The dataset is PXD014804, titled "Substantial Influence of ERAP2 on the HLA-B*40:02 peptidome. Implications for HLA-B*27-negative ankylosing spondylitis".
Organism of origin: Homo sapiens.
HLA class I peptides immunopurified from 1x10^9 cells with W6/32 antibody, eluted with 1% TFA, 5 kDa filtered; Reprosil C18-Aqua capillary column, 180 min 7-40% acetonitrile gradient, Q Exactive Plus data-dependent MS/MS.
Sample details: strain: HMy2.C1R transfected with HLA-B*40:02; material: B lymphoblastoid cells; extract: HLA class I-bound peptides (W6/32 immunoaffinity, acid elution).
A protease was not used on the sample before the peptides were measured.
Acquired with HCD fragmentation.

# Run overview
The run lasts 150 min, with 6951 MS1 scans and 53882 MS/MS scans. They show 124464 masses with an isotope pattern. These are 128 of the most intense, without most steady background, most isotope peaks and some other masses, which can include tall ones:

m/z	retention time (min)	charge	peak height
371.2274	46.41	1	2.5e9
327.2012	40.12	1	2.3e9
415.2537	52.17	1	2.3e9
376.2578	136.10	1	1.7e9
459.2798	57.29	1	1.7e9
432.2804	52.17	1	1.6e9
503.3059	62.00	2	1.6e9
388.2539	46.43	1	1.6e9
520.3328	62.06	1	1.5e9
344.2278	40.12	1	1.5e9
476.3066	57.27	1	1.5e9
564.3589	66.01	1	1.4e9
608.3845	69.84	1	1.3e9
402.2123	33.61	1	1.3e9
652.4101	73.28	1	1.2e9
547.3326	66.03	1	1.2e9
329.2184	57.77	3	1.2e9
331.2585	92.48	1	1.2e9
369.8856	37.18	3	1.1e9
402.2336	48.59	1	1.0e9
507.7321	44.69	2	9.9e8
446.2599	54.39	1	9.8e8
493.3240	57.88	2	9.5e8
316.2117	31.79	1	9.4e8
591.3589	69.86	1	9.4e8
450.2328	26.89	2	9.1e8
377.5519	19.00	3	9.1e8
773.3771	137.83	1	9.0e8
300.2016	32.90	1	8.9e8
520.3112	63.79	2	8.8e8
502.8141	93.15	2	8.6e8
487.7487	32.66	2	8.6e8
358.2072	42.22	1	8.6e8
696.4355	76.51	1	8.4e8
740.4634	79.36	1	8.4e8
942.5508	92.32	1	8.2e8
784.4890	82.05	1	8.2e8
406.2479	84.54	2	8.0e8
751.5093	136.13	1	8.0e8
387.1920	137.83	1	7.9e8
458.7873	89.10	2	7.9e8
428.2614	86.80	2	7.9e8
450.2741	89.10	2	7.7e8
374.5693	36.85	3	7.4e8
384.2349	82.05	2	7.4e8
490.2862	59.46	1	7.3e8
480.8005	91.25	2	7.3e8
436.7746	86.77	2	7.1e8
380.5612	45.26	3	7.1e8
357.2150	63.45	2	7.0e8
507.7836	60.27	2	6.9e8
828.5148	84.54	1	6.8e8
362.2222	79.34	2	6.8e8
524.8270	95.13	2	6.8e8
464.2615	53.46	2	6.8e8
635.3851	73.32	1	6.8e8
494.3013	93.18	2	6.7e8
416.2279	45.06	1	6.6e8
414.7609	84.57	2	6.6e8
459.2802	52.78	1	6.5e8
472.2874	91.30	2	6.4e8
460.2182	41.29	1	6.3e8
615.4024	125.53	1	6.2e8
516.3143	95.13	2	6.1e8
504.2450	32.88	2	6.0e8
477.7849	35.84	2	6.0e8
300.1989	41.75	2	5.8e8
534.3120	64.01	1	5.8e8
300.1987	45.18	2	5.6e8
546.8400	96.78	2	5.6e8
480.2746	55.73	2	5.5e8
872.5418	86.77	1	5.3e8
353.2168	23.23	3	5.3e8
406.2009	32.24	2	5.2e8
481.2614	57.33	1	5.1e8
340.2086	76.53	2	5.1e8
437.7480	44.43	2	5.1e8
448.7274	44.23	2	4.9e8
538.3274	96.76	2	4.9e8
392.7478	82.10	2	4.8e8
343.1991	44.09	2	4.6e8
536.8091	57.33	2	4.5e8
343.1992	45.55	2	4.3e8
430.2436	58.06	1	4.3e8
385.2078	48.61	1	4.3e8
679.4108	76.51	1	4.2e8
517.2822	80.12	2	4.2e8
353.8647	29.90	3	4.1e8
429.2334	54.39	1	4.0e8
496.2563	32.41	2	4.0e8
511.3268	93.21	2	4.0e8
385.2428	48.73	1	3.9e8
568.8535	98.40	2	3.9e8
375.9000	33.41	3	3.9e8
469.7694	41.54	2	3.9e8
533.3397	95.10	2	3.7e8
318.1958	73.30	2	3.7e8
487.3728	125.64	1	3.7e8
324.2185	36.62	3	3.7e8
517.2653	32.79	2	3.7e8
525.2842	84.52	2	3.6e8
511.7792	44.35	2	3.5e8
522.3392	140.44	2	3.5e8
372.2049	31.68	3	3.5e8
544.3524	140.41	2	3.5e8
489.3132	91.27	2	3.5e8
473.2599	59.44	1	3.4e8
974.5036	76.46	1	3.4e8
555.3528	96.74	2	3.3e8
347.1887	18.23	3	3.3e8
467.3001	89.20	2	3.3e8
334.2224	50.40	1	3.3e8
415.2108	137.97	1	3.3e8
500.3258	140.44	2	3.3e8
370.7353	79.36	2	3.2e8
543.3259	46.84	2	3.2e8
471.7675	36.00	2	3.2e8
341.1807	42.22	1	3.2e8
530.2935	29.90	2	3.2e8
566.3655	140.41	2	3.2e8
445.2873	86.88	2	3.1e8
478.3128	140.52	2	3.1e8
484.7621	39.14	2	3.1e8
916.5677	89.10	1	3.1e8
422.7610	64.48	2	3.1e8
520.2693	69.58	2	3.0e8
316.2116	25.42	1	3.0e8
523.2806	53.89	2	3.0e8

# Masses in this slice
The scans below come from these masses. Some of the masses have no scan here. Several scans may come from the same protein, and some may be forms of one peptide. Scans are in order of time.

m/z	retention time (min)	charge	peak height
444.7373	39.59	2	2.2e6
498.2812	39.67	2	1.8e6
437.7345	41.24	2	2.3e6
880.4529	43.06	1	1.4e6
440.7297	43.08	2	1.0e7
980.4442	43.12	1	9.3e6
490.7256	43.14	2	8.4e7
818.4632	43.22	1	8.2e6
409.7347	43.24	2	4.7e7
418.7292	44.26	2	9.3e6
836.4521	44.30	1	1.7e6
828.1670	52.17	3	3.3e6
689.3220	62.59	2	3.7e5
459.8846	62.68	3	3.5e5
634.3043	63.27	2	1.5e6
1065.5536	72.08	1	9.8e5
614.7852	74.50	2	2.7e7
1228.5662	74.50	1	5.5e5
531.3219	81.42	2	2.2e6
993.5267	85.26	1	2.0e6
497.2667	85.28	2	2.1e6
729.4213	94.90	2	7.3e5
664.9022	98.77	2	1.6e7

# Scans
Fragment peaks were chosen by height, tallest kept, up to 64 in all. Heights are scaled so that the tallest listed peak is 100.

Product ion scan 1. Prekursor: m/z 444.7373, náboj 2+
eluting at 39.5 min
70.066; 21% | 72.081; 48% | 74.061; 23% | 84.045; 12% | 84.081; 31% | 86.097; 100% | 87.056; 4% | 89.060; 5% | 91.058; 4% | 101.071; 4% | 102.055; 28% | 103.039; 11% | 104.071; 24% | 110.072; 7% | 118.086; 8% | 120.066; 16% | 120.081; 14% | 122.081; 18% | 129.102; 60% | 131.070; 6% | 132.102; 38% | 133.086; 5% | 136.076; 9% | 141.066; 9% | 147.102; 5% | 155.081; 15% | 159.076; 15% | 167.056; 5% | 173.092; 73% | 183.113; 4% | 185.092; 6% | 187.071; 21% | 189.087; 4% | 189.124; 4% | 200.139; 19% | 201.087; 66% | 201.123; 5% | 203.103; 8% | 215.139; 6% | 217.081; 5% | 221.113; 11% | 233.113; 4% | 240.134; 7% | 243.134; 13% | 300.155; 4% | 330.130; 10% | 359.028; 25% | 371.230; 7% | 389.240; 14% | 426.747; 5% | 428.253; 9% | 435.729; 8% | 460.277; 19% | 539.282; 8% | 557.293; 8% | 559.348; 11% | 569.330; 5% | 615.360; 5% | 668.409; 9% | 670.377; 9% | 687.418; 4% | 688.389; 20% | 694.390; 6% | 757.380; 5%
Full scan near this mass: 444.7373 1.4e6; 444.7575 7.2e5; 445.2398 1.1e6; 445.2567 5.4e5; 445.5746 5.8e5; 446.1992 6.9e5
Peptide call: AEEVAKEL, 0.99
Assignments: 132.102 y1, 389.240 y3, 460.277 y4, 559.348 y5, 688.389 y6, 201.087 b2, 330.130 b3, 757.380 b7, 243.134 y2-H2O, 371.230 y3-H2O, 670.377 y6-H2O, 173.092 a2, 435.729 precursor-H2O^2, 200.139 internal AK, 300.155 internal EVA, 428.253 internal EVAK, 72.081 imm(V), 84.045 imm(E-H2O), 84.081 imm(K-NH3), 86.097 imm(L/I), 102.055 imm(E)

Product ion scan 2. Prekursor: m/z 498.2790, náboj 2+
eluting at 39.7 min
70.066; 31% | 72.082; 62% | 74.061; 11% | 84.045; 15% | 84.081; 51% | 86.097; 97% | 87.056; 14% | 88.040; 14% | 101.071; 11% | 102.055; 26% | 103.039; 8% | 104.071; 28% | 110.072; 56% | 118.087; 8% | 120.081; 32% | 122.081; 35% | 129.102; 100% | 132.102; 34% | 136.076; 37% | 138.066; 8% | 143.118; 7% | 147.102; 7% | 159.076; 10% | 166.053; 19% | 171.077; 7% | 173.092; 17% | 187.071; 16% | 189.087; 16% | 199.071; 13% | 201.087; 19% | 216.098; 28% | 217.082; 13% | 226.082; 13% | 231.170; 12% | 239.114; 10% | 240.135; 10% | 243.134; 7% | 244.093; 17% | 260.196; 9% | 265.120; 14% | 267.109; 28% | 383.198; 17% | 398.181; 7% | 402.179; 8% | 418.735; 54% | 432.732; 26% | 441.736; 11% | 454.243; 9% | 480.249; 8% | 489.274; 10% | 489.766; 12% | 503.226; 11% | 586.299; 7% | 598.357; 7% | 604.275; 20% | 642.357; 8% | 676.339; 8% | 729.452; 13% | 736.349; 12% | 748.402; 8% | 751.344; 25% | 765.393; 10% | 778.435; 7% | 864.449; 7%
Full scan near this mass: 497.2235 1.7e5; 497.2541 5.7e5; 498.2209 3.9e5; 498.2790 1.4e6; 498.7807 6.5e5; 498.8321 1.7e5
Peptide call: HELGKEAVL, 0.90
Assignments: 132.102 y1, 231.170 y2, 729.452 y7, 267.109 b2, 765.393 b7, 383.198 b7^2, 432.732 b8^2, 598.357 y6-H2O, 676.339 b6-H2O, 239.114 a2, 489.274 precursor-H2O^2, 489.766 precursor-NH3^2, 72.082 imm(V), 84.045 imm(E-H2O), 84.081 imm(K-NH3), 86.097 imm(L/I), 102.055 imm(E), 110.072 imm(H)
Further peaks fit a co-eluting peptide: NEFTTHVM[Oxidation] (2+, m/z 497.72): 166.053 y1, 244.093 b2, 265.120 y2, 402.179 y3, 503.226 y4, 604.275 y5, 751.344 y6

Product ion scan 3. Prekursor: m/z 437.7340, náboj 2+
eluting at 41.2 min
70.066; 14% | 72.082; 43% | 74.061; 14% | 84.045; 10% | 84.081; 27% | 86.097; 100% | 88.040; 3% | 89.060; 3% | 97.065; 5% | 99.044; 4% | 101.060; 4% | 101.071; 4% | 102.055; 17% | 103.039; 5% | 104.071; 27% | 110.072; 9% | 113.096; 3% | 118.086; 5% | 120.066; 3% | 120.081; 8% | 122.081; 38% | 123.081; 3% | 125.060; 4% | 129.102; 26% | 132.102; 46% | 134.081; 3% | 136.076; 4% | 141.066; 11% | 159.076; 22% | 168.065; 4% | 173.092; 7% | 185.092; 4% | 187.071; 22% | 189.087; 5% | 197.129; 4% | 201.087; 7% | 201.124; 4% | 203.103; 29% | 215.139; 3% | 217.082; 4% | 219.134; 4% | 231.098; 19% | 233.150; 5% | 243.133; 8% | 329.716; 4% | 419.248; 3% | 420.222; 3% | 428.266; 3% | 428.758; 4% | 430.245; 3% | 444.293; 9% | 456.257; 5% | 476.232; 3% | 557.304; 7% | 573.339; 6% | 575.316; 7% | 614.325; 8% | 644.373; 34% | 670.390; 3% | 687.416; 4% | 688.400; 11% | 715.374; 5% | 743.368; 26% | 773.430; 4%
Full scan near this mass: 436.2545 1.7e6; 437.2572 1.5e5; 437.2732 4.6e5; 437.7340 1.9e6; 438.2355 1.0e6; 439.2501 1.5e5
Peptide call: TEAEVRGL, 0.95
Assignments: 132.102 y1, 444.293 y4, 573.339 y5, 644.373 y6, 231.098 b2, 743.368 b7, 74.061 a1, 203.103 a2, 715.374 a7, 173.092 internal EA-CO, 201.087 internal EA, 456.257 internal AEVR, 72.082 imm(V), 84.045 imm(E-H2O), 86.097 imm(L/I), 102.055 imm(E)

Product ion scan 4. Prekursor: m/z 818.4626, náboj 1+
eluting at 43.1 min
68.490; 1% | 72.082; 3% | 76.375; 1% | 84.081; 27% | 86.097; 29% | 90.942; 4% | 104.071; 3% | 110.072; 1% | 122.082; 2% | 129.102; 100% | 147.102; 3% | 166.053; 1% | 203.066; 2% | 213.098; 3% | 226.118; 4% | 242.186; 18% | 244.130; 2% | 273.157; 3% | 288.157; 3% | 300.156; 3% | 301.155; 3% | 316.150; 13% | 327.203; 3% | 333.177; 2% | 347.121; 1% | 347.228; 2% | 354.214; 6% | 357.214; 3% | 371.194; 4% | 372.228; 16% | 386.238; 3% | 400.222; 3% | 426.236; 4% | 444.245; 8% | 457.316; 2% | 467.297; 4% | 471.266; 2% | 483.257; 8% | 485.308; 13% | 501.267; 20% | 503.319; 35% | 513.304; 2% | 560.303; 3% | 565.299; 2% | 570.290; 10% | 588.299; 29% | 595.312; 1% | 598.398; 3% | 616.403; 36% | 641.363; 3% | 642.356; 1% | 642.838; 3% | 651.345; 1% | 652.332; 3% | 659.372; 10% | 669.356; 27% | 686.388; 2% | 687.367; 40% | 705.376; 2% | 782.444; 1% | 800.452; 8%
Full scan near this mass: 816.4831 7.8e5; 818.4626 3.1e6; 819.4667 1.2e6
Peptide call: SDIKGSVL, 0.99
Assignments: 503.319 y5, 616.403 y6, 203.066 b2, 316.150 b3, 444.245 b4, 501.267 b5, 588.299 b6, 687.367 b7, 357.214 y4-H2O, 485.308 y5-H2O, 598.398 y6-H2O, 426.236 b4-H2O, 483.257 b5-H2O, 570.290 b6-H2O, 669.356 b7-H2O, 288.157 a3, 560.303 a6, 659.372 a7, 800.452 precursor-H2O, 226.118 internal GSV-H2O, 242.186 internal IK, 244.130 internal GSV, 273.157 internal KGS, 386.238 internal IKGS, 72.082 imm(V), 84.081 imm(K-NH3), 86.097 imm(L/I)

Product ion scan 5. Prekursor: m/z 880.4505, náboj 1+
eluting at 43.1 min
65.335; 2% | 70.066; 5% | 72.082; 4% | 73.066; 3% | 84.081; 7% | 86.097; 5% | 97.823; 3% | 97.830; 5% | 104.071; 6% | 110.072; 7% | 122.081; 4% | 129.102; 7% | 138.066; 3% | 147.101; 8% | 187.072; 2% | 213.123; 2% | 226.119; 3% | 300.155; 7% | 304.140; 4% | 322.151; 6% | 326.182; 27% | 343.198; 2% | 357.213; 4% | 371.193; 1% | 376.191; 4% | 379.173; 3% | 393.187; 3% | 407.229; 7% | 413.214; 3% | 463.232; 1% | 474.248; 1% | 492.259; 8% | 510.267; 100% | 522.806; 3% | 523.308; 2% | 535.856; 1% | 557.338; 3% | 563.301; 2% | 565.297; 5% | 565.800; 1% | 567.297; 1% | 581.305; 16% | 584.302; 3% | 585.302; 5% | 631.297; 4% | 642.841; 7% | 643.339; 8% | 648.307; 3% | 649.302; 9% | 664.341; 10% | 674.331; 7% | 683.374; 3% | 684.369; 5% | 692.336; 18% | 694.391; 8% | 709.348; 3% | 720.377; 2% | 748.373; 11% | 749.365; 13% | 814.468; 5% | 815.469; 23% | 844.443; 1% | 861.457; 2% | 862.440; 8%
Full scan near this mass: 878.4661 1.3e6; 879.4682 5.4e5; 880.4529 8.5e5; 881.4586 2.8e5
Peptide call: GELAPSHGL, 0.99
Assignments: 326.182 y3, 413.214 y4, 510.267 y5, 581.305 y6, 694.391 y7, 187.072 b2, 300.155 b3, 371.193 b4, 692.336 b7, 749.365 b8, 492.259 y5-H2O, 674.331 b7-H2O, 343.198 a4, 664.341 a7, 862.440 precursor-H2O, 304.140 internal PSH-H2O, 322.151 internal PSH, 379.173 internal PSHG, 393.187 internal APSH, 70.066 imm(P), 86.097 imm(L/I), 110.072 imm(H)

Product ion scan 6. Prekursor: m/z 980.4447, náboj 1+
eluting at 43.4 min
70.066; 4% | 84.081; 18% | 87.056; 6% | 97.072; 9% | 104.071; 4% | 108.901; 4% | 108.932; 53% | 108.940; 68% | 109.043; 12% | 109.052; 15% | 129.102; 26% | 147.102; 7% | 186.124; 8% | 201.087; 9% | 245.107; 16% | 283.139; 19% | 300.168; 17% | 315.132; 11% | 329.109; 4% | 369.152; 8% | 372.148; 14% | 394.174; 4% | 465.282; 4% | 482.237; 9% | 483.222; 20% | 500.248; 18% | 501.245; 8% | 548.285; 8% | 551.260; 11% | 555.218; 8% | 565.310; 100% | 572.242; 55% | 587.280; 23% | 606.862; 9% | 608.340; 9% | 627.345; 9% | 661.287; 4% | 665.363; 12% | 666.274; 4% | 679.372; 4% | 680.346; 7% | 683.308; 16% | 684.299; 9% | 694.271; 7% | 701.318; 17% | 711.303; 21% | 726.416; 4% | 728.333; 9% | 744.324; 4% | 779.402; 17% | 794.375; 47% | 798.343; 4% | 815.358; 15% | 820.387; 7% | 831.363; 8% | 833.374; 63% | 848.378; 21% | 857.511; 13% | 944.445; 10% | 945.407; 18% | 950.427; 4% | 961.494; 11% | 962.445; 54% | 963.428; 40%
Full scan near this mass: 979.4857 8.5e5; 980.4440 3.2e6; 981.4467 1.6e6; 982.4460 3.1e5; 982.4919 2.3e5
Peptide call: GENDRGVSF, 0.99
Assignments: 565.310 y5, 680.346 y6, 794.375 y7, 572.242 b5, 728.333 b7, 815.358 b8, 548.285 y5-NH3, 555.218 b5-NH3, 711.303 b7-NH3, 798.343 b8-NH3, 962.445 precursor-H2O, 963.428 precursor-NH3, 87.056 imm(N)
Further peaks fit a co-eluting peptide: AENGKSNFL (1+, m/z 979.49): 201.087 b2, 315.132 b3, 372.148 b4, 500.248 b5, 587.280 b6, 608.340 y5, 665.363 y6, 701.318 b7, 779.402 y7

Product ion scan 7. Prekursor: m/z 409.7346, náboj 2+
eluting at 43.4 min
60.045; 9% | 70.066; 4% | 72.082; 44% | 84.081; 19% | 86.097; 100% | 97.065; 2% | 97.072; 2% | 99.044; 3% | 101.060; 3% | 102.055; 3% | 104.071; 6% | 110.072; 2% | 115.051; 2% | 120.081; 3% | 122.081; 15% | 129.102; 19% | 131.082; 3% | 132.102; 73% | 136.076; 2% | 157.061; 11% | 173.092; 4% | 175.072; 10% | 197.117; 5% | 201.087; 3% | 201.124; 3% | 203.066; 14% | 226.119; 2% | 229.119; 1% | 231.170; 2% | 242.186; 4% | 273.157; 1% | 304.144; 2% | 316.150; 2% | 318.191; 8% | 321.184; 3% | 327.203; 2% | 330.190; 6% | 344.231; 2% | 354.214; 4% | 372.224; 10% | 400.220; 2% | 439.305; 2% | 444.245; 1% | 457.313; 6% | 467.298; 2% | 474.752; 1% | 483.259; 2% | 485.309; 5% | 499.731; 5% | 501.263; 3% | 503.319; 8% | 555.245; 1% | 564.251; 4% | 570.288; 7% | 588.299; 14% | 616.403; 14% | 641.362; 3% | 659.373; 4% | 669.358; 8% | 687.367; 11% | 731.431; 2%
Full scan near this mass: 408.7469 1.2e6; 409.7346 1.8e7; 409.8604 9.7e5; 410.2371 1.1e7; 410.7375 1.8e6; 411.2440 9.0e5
The same neutral mass as scan 4, in a different charge state and at about the same time. Shared peaks include that scan's b2, b3, b4, b5, b6, b7, y5 and y6.
Peptide call: SDIKGSVL, 0.99
Assignments: 132.102 y1, 231.170 y2, 503.319 y5, 616.403 y6, 731.431 y7, 203.066 b2, 316.150 b3, 444.245 b4, 501.263 b5, 588.299 b6, 687.367 b7, 485.309 y5-H2O, 483.259 b5-H2O, 570.288 b6-H2O, 669.358 b7-H2O, 60.045 a1, 175.072 a2, 659.373 a7, 201.124 internal DI-CO, 229.119 internal DI, 242.186 internal IK, 273.157 internal KGS, 372.224 internal KGSV, 72.082 imm(V), 84.081 imm(K-NH3), 86.097 imm(L/I)

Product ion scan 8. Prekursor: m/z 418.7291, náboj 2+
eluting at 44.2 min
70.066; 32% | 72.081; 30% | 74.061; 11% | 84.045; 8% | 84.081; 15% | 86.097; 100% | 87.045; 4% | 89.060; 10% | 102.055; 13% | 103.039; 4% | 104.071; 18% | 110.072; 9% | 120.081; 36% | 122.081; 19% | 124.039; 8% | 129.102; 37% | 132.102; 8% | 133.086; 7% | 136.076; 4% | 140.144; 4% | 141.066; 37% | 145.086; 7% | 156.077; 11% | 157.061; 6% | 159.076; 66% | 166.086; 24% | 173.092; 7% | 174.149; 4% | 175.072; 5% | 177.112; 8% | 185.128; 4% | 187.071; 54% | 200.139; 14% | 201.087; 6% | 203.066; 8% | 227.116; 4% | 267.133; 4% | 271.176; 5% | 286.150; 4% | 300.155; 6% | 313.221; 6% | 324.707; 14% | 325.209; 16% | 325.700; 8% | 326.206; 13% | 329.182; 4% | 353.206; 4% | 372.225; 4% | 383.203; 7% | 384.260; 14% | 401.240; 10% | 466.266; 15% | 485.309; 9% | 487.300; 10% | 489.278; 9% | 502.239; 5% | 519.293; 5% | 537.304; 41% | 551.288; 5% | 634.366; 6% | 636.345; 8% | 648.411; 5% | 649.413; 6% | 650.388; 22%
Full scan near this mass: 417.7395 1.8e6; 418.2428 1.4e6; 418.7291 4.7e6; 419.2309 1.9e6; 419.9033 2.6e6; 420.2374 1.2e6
Peptide call: GEIAKATF, 0.99
Assignments: 166.086 y1, 267.133 y2, 466.266 y4, 537.304 y5, 650.388 y6, 325.700 y6^2, 187.071 b2, 300.155 b3, 519.293 y5-H2O, 159.076 a2, 173.092 internal AT, 185.128 internal IA, 200.139 internal AK, 271.176 internal AKA, 313.221 internal IAK, 372.225 internal AKAT, 384.260 internal IAKA, 74.061 imm(T), 84.045 imm(E-H2O), 84.081 imm(K-NH3), 86.097 imm(L/I), 102.055 imm(E), 120.081 imm(F)

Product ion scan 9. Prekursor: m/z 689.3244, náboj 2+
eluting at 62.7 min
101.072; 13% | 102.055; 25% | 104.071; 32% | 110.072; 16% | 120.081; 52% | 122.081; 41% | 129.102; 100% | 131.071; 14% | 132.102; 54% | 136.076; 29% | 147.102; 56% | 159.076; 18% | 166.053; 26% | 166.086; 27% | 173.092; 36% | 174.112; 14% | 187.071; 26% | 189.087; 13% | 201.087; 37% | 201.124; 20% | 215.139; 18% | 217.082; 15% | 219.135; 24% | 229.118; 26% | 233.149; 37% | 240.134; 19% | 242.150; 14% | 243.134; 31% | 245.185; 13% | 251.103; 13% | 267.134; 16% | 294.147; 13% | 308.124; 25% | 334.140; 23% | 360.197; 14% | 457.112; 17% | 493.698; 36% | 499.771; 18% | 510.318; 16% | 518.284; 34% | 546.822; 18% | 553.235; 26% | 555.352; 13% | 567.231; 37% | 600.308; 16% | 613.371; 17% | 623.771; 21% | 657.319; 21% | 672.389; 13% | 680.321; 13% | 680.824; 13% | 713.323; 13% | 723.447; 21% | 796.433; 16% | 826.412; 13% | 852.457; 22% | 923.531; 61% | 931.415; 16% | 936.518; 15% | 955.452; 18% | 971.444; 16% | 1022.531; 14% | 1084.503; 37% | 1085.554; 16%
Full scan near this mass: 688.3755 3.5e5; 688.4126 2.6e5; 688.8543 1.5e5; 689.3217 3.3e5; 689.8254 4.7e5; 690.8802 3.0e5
Peptide call: GEFLHELEEKM[Oxidation], 0.99
Assignments: 166.053 y1, 294.147 y2, 931.415 y7, 187.071 b2, 334.140 b3, 713.323 b6, 826.412 b7, 955.452 b8, 1084.503 b9, 159.076 a2, 657.319 precursor-CH4SO^2, 680.321 precursor-H2O^2, 102.055 imm(E), 110.072 imm(H), 120.081 imm(F), 680.824 precursor-H2O^2 iso1

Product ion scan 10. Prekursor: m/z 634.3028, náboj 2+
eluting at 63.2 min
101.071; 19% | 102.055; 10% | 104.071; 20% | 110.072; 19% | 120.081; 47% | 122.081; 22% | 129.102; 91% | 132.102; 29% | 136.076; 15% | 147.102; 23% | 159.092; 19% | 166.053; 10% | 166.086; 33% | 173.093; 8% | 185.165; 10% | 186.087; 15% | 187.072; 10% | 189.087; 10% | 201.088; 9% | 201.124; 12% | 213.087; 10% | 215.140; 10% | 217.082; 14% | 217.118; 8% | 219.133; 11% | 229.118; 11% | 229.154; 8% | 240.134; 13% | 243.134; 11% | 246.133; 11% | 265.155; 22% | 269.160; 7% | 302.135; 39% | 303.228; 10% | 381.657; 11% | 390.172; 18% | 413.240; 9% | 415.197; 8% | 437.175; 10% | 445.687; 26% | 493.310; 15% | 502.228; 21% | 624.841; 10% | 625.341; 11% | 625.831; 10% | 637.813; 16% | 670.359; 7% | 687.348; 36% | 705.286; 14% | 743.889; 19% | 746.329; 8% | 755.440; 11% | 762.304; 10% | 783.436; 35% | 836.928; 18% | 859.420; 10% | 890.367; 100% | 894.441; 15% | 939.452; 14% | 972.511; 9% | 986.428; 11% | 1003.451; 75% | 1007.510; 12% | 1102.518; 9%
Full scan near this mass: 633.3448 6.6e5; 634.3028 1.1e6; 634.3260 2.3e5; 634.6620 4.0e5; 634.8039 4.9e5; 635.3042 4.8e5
Peptide call: KEM[Oxidation]DNAGQLVF, 0.99
Assignments: 166.086 y1, 265.155 y2, 705.286 b6, 762.304 b7, 381.657 b7^2, 890.367 b8, 445.687 b8^2, 1003.451 b9, 502.228 b9^2, 1102.518 b10, 240.134 b2-H2O, 437.175 b8-NH3^2, 939.452 b9-CH4SO, 986.428 b9-NH3, 101.071 imm(Q), 102.055 imm(E), 120.081 imm(F)

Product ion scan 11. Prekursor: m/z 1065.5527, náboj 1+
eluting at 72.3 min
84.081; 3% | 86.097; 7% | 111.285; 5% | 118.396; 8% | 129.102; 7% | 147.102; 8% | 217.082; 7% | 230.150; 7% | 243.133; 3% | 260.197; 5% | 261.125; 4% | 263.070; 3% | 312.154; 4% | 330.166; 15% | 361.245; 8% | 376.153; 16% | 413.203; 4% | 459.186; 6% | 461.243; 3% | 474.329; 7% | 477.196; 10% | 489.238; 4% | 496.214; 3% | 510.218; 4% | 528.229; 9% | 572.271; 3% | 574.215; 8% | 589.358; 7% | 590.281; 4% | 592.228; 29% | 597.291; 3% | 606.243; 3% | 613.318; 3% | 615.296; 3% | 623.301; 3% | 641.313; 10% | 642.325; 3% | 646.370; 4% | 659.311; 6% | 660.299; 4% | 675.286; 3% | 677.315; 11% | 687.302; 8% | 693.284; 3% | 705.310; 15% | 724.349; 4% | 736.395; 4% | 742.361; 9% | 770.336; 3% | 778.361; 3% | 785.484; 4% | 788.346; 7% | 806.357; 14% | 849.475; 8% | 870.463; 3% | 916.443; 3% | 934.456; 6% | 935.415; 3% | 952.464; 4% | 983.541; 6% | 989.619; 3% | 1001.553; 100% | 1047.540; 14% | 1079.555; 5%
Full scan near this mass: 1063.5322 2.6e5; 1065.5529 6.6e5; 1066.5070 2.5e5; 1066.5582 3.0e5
Peptide call: SELM[Oxidation]DITKL, 0.99
Assignments: 260.197 y2, 361.245 y3, 474.329 y4, 589.358 y5, 736.395 y6, 849.475 y7, 217.082 b2, 330.166 b3, 592.228 b5, 705.310 b6, 806.357 b7, 934.456 b8, 413.203 b4-CH4SO, 459.186 b4-H2O, 528.229 b5-CH4SO, 574.215 b5-H2O, 641.313 b6-CH4SO, 687.302 b6-H2O, 742.361 b7-CH4SO, 788.346 b7-H2O, 870.463 b8-CH4SO, 916.443 b8-H2O, 677.315 a6, 778.361 a7, 1001.553 precursor-CH4SO, 1047.540 precursor-H2O, 376.153 internal LM[Oxidation]D, 489.238 internal LM[Oxidation]DI, 84.081 imm(K-NH3), 86.097 imm(L/I)

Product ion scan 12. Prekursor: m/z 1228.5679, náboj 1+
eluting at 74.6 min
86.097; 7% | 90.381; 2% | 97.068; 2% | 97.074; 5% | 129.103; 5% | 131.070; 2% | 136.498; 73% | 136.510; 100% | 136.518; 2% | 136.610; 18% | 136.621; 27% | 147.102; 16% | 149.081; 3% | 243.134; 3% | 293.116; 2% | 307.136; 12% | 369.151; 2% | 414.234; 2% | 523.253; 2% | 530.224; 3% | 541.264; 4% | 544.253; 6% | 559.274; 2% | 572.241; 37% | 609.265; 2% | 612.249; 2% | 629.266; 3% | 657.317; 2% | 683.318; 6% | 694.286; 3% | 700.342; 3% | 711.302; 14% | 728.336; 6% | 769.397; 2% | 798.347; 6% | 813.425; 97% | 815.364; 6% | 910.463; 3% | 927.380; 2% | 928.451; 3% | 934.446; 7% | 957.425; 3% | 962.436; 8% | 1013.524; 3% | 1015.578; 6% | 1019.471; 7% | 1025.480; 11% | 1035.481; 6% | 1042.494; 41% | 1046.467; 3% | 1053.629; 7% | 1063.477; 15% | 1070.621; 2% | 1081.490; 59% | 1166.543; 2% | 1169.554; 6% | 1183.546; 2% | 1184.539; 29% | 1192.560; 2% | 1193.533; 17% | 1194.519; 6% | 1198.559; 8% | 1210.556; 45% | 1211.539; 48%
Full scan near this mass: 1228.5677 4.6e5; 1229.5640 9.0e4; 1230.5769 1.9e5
Relative to scan 6, the neutral mass is about 248.12 Da heavier. The peaks in common include that scan's b5, b7 and b8. Moved by the same mass: scan 6's y5 to 813.425 (y7 here), y6 to 928.451 (y8 here), y7 to 1042.494 (y9 here).
Peptide call: GENDRGVSFTF, 0.90
Assignments: 657.317 y6, 813.425 y7, 928.451 y8, 1042.494 y9, 572.241 b5, 629.266 b6, 728.336 b7, 815.364 b8, 962.436 b9, 1063.477 b10, 711.302 b7-NH3, 700.342 a7, 1035.481 a10, 1210.556 precursor-H2O, 1211.539 precursor-NH3

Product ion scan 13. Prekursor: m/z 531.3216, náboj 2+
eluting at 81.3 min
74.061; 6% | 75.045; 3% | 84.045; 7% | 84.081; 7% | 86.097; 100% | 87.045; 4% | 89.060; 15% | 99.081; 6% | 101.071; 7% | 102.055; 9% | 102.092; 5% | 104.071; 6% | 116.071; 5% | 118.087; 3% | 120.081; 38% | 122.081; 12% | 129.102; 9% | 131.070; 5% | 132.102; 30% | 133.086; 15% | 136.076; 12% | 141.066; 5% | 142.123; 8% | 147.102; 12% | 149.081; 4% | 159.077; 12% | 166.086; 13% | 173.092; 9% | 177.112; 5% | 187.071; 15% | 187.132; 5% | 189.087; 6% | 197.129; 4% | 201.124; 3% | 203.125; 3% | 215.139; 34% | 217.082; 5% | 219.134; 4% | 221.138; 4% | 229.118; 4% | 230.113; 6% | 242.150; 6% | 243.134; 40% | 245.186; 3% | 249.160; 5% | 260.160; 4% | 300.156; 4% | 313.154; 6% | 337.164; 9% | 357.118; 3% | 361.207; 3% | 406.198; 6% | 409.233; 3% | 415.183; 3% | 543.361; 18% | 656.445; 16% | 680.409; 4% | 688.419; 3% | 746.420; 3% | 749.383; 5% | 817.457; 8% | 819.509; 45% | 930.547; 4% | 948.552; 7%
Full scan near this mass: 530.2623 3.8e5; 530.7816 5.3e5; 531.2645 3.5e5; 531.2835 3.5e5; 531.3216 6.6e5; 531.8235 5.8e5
Peptide call: LEYIARAIL, 0.99
Assignments: 132.102 y1, 245.186 y2, 543.361 y5, 656.445 y6, 819.509 y7, 948.552 y8, 243.134 b2, 406.198 b3, 746.420 b6, 817.457 b7, 409.233 b7^2, 930.547 b8, 215.139 a2, 84.045 imm(E-H2O), 86.097 imm(L/I), 102.055 imm(E), 136.076 imm(Y)

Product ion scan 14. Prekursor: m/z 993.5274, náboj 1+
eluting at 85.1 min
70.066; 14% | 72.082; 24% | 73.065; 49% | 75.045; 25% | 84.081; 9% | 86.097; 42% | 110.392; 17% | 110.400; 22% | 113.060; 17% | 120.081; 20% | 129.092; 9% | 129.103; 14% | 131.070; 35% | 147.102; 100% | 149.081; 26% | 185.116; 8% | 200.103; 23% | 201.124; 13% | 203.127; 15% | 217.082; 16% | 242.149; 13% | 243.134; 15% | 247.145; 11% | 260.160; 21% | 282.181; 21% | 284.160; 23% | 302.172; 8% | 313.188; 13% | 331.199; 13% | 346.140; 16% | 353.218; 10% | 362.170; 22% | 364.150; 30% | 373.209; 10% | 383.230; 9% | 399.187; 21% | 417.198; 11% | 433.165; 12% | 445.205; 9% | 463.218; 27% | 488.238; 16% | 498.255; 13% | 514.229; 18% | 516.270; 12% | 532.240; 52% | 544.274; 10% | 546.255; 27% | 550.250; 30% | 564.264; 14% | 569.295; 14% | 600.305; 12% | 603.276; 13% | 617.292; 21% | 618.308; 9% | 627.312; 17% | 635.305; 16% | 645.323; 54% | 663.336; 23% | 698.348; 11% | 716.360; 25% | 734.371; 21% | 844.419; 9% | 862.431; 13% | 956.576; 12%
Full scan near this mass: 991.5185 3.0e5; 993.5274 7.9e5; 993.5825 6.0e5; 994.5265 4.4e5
Peptide call: VFDTSIAQL, 0.99
Assignments: 260.160 y2, 331.199 y3, 247.145 b2, 362.170 b3, 463.218 b4, 550.250 b5, 663.336 b6, 734.371 b7, 862.431 b8, 242.149 y2-H2O, 313.188 y3-H2O, 445.205 b4-H2O, 532.240 b5-H2O, 645.323 b6-H2O, 716.360 b7-H2O, 844.419 b8-H2O, 284.160 internal TSI-H2O, 302.172 internal TSI, 346.140 internal FDT-H2O, 364.150 internal FDT, 373.209 internal TSIA, 417.198 internal DTSI, 72.082 imm(V), 86.097 imm(L/I), 120.081 imm(F)

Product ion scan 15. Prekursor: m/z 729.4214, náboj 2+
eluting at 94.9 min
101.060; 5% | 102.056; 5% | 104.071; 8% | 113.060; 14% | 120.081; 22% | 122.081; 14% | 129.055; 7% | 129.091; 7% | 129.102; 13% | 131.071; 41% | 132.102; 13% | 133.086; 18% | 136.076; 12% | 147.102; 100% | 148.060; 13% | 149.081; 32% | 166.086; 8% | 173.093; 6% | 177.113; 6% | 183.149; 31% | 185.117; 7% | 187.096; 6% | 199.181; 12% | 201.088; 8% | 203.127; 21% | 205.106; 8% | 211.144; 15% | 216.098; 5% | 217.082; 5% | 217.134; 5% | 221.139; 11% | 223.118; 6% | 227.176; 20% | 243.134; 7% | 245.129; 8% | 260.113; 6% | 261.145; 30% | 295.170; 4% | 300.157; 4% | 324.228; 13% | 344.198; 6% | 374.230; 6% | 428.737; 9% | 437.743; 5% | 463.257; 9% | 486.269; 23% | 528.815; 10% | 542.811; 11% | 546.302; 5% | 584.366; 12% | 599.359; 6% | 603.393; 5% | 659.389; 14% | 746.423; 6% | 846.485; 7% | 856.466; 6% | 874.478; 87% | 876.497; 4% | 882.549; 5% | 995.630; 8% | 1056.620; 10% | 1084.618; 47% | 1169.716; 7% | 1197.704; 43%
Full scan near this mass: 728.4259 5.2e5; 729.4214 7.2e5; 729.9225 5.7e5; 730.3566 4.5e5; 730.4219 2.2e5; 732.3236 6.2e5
Peptide call: REIFLSQPILLE, 0.98
Assignments: 148.060 y1, 261.145 y2, 374.230 y3, 584.366 y5, 546.302 b4, 659.389 b5, 746.423 b6, 874.478 b7, 437.743 b7^2, 486.269 b8^2, 1084.618 b9, 542.811 b9^2, 1197.704 b10, 599.359 b10^2, 243.134 y2-H2O, 856.466 b7-H2O, 428.737 b7-H2O^2, 846.485 a7, 1056.620 a9, 324.228 internal PIL, 102.056 imm(E), 120.081 imm(F)

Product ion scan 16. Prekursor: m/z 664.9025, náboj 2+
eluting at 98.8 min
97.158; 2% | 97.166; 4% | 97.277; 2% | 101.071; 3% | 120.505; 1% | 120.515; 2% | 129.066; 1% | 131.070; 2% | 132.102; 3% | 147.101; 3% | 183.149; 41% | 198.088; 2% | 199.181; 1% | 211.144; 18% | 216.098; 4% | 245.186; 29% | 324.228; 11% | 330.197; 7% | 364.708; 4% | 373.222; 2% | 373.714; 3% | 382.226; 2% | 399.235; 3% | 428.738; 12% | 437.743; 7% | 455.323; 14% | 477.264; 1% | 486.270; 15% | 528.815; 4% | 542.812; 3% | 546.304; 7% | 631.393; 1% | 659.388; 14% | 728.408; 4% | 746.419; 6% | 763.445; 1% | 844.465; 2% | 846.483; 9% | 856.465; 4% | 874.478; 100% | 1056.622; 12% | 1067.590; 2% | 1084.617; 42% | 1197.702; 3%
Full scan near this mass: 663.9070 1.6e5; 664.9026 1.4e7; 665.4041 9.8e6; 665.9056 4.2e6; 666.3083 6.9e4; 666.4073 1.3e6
Compared with scan 15, the neutral mass is about 129.04 Da lighter. Recurring here: that scan's b5, b6, b7, b7^2, b8^2, b9, b9^2 and b10. Moved by the same mass: scan 15's y2 to 132.102 (y1 here), y3 to 245.186 (y2 here), y5 to 455.323 (y4 here).
Peptide call: REIFLSQPILL, 0.99
Assignments: 132.102 y1, 245.186 y2, 455.323 y4, 399.235 b3, 546.304 b4, 659.388 b5, 330.197 b5^2, 746.419 b6, 373.714 b6^2, 874.478 b7, 437.743 b7^2, 486.270 b8^2, 1084.617 b9, 542.812 b9^2, 1197.702 b10, 728.408 b6-H2O, 364.708 b6-H2O^2, 856.465 b7-H2O, 428.738 b7-H2O^2, 477.264 b8-H2O^2, 1067.590 b9-NH3, 631.393 a5, 846.483 a7, 1056.622 a9, 183.149 internal PI-CO, 198.088 internal SQ-H2O, 211.144 internal PI, 216.098 internal SQ, 324.228 internal PIL, 101.071 imm(Q)

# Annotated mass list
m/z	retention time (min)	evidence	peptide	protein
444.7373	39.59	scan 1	AEEVAKEL	FAM120A
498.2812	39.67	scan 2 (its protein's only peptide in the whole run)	HELGKEAVL	ZNF75D (rests on one peptide)
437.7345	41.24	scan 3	TEAEVRGL	PPP1CB
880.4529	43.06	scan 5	GELAPSHGL	ABCC4
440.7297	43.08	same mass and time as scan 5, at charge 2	GELAPSHGL	ABCC4
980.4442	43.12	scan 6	GENDRGVSF	PPP1CB (or a close relative)
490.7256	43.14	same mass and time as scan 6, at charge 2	GENDRGVSF	PPP1CB (or a close relative)
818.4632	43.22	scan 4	SDIKGSVL	LRPAP1
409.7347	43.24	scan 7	SDIKGSVL	LRPAP1
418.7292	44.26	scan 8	GEIAKATF	CLINT1
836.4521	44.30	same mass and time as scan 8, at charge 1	GEIAKATF	CLINT1
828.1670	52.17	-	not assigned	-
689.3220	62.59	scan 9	GEFLHELEEKM[Oxidation]	NUP155
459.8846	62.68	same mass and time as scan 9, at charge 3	GEFLHELEEKM[Oxidation]	NUP155
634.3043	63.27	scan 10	KEM[Oxidation]DNAGQLVF	PPT1
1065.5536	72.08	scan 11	SELM[Oxidation]DITKL	NUP155
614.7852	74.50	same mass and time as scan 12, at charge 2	GENDRGVSFTF	PPP1CB (or a close relative)
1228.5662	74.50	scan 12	GENDRGVSFTF	PPP1CB (or a close relative)
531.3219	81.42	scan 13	LEYIARAIL	NUP155
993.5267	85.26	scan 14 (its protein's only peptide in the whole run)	VFDTSIAQL	SIAH1 (rests on one peptide)
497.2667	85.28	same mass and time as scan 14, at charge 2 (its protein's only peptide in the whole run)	VFDTSIAQL	SIAH1 (rests on one peptide)
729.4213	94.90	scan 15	REIFLSQPILLE	PPP1CB (or a close relative)
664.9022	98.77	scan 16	REIFLSQPILL	PPP1CB (or a close relative)

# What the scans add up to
- Scans 3, 6, 12, 15 and 16: 5 peptides of Serine/threonine-protein phosphatase PP1-beta catalytic subunit (PPP1CB, P62140). These scans cover residues 30-37, 42-53 and 216-226 of its 327 residues. 4 of the peptides could also come from a close relative.
- Scans 9, 11 and 13: 3 peptides of Nuclear pore complex protein Nup155 (NUP155, O75694). These scans cover residues 1115-1123, 1138-1148 and 1180-1188 of its 1391 residues.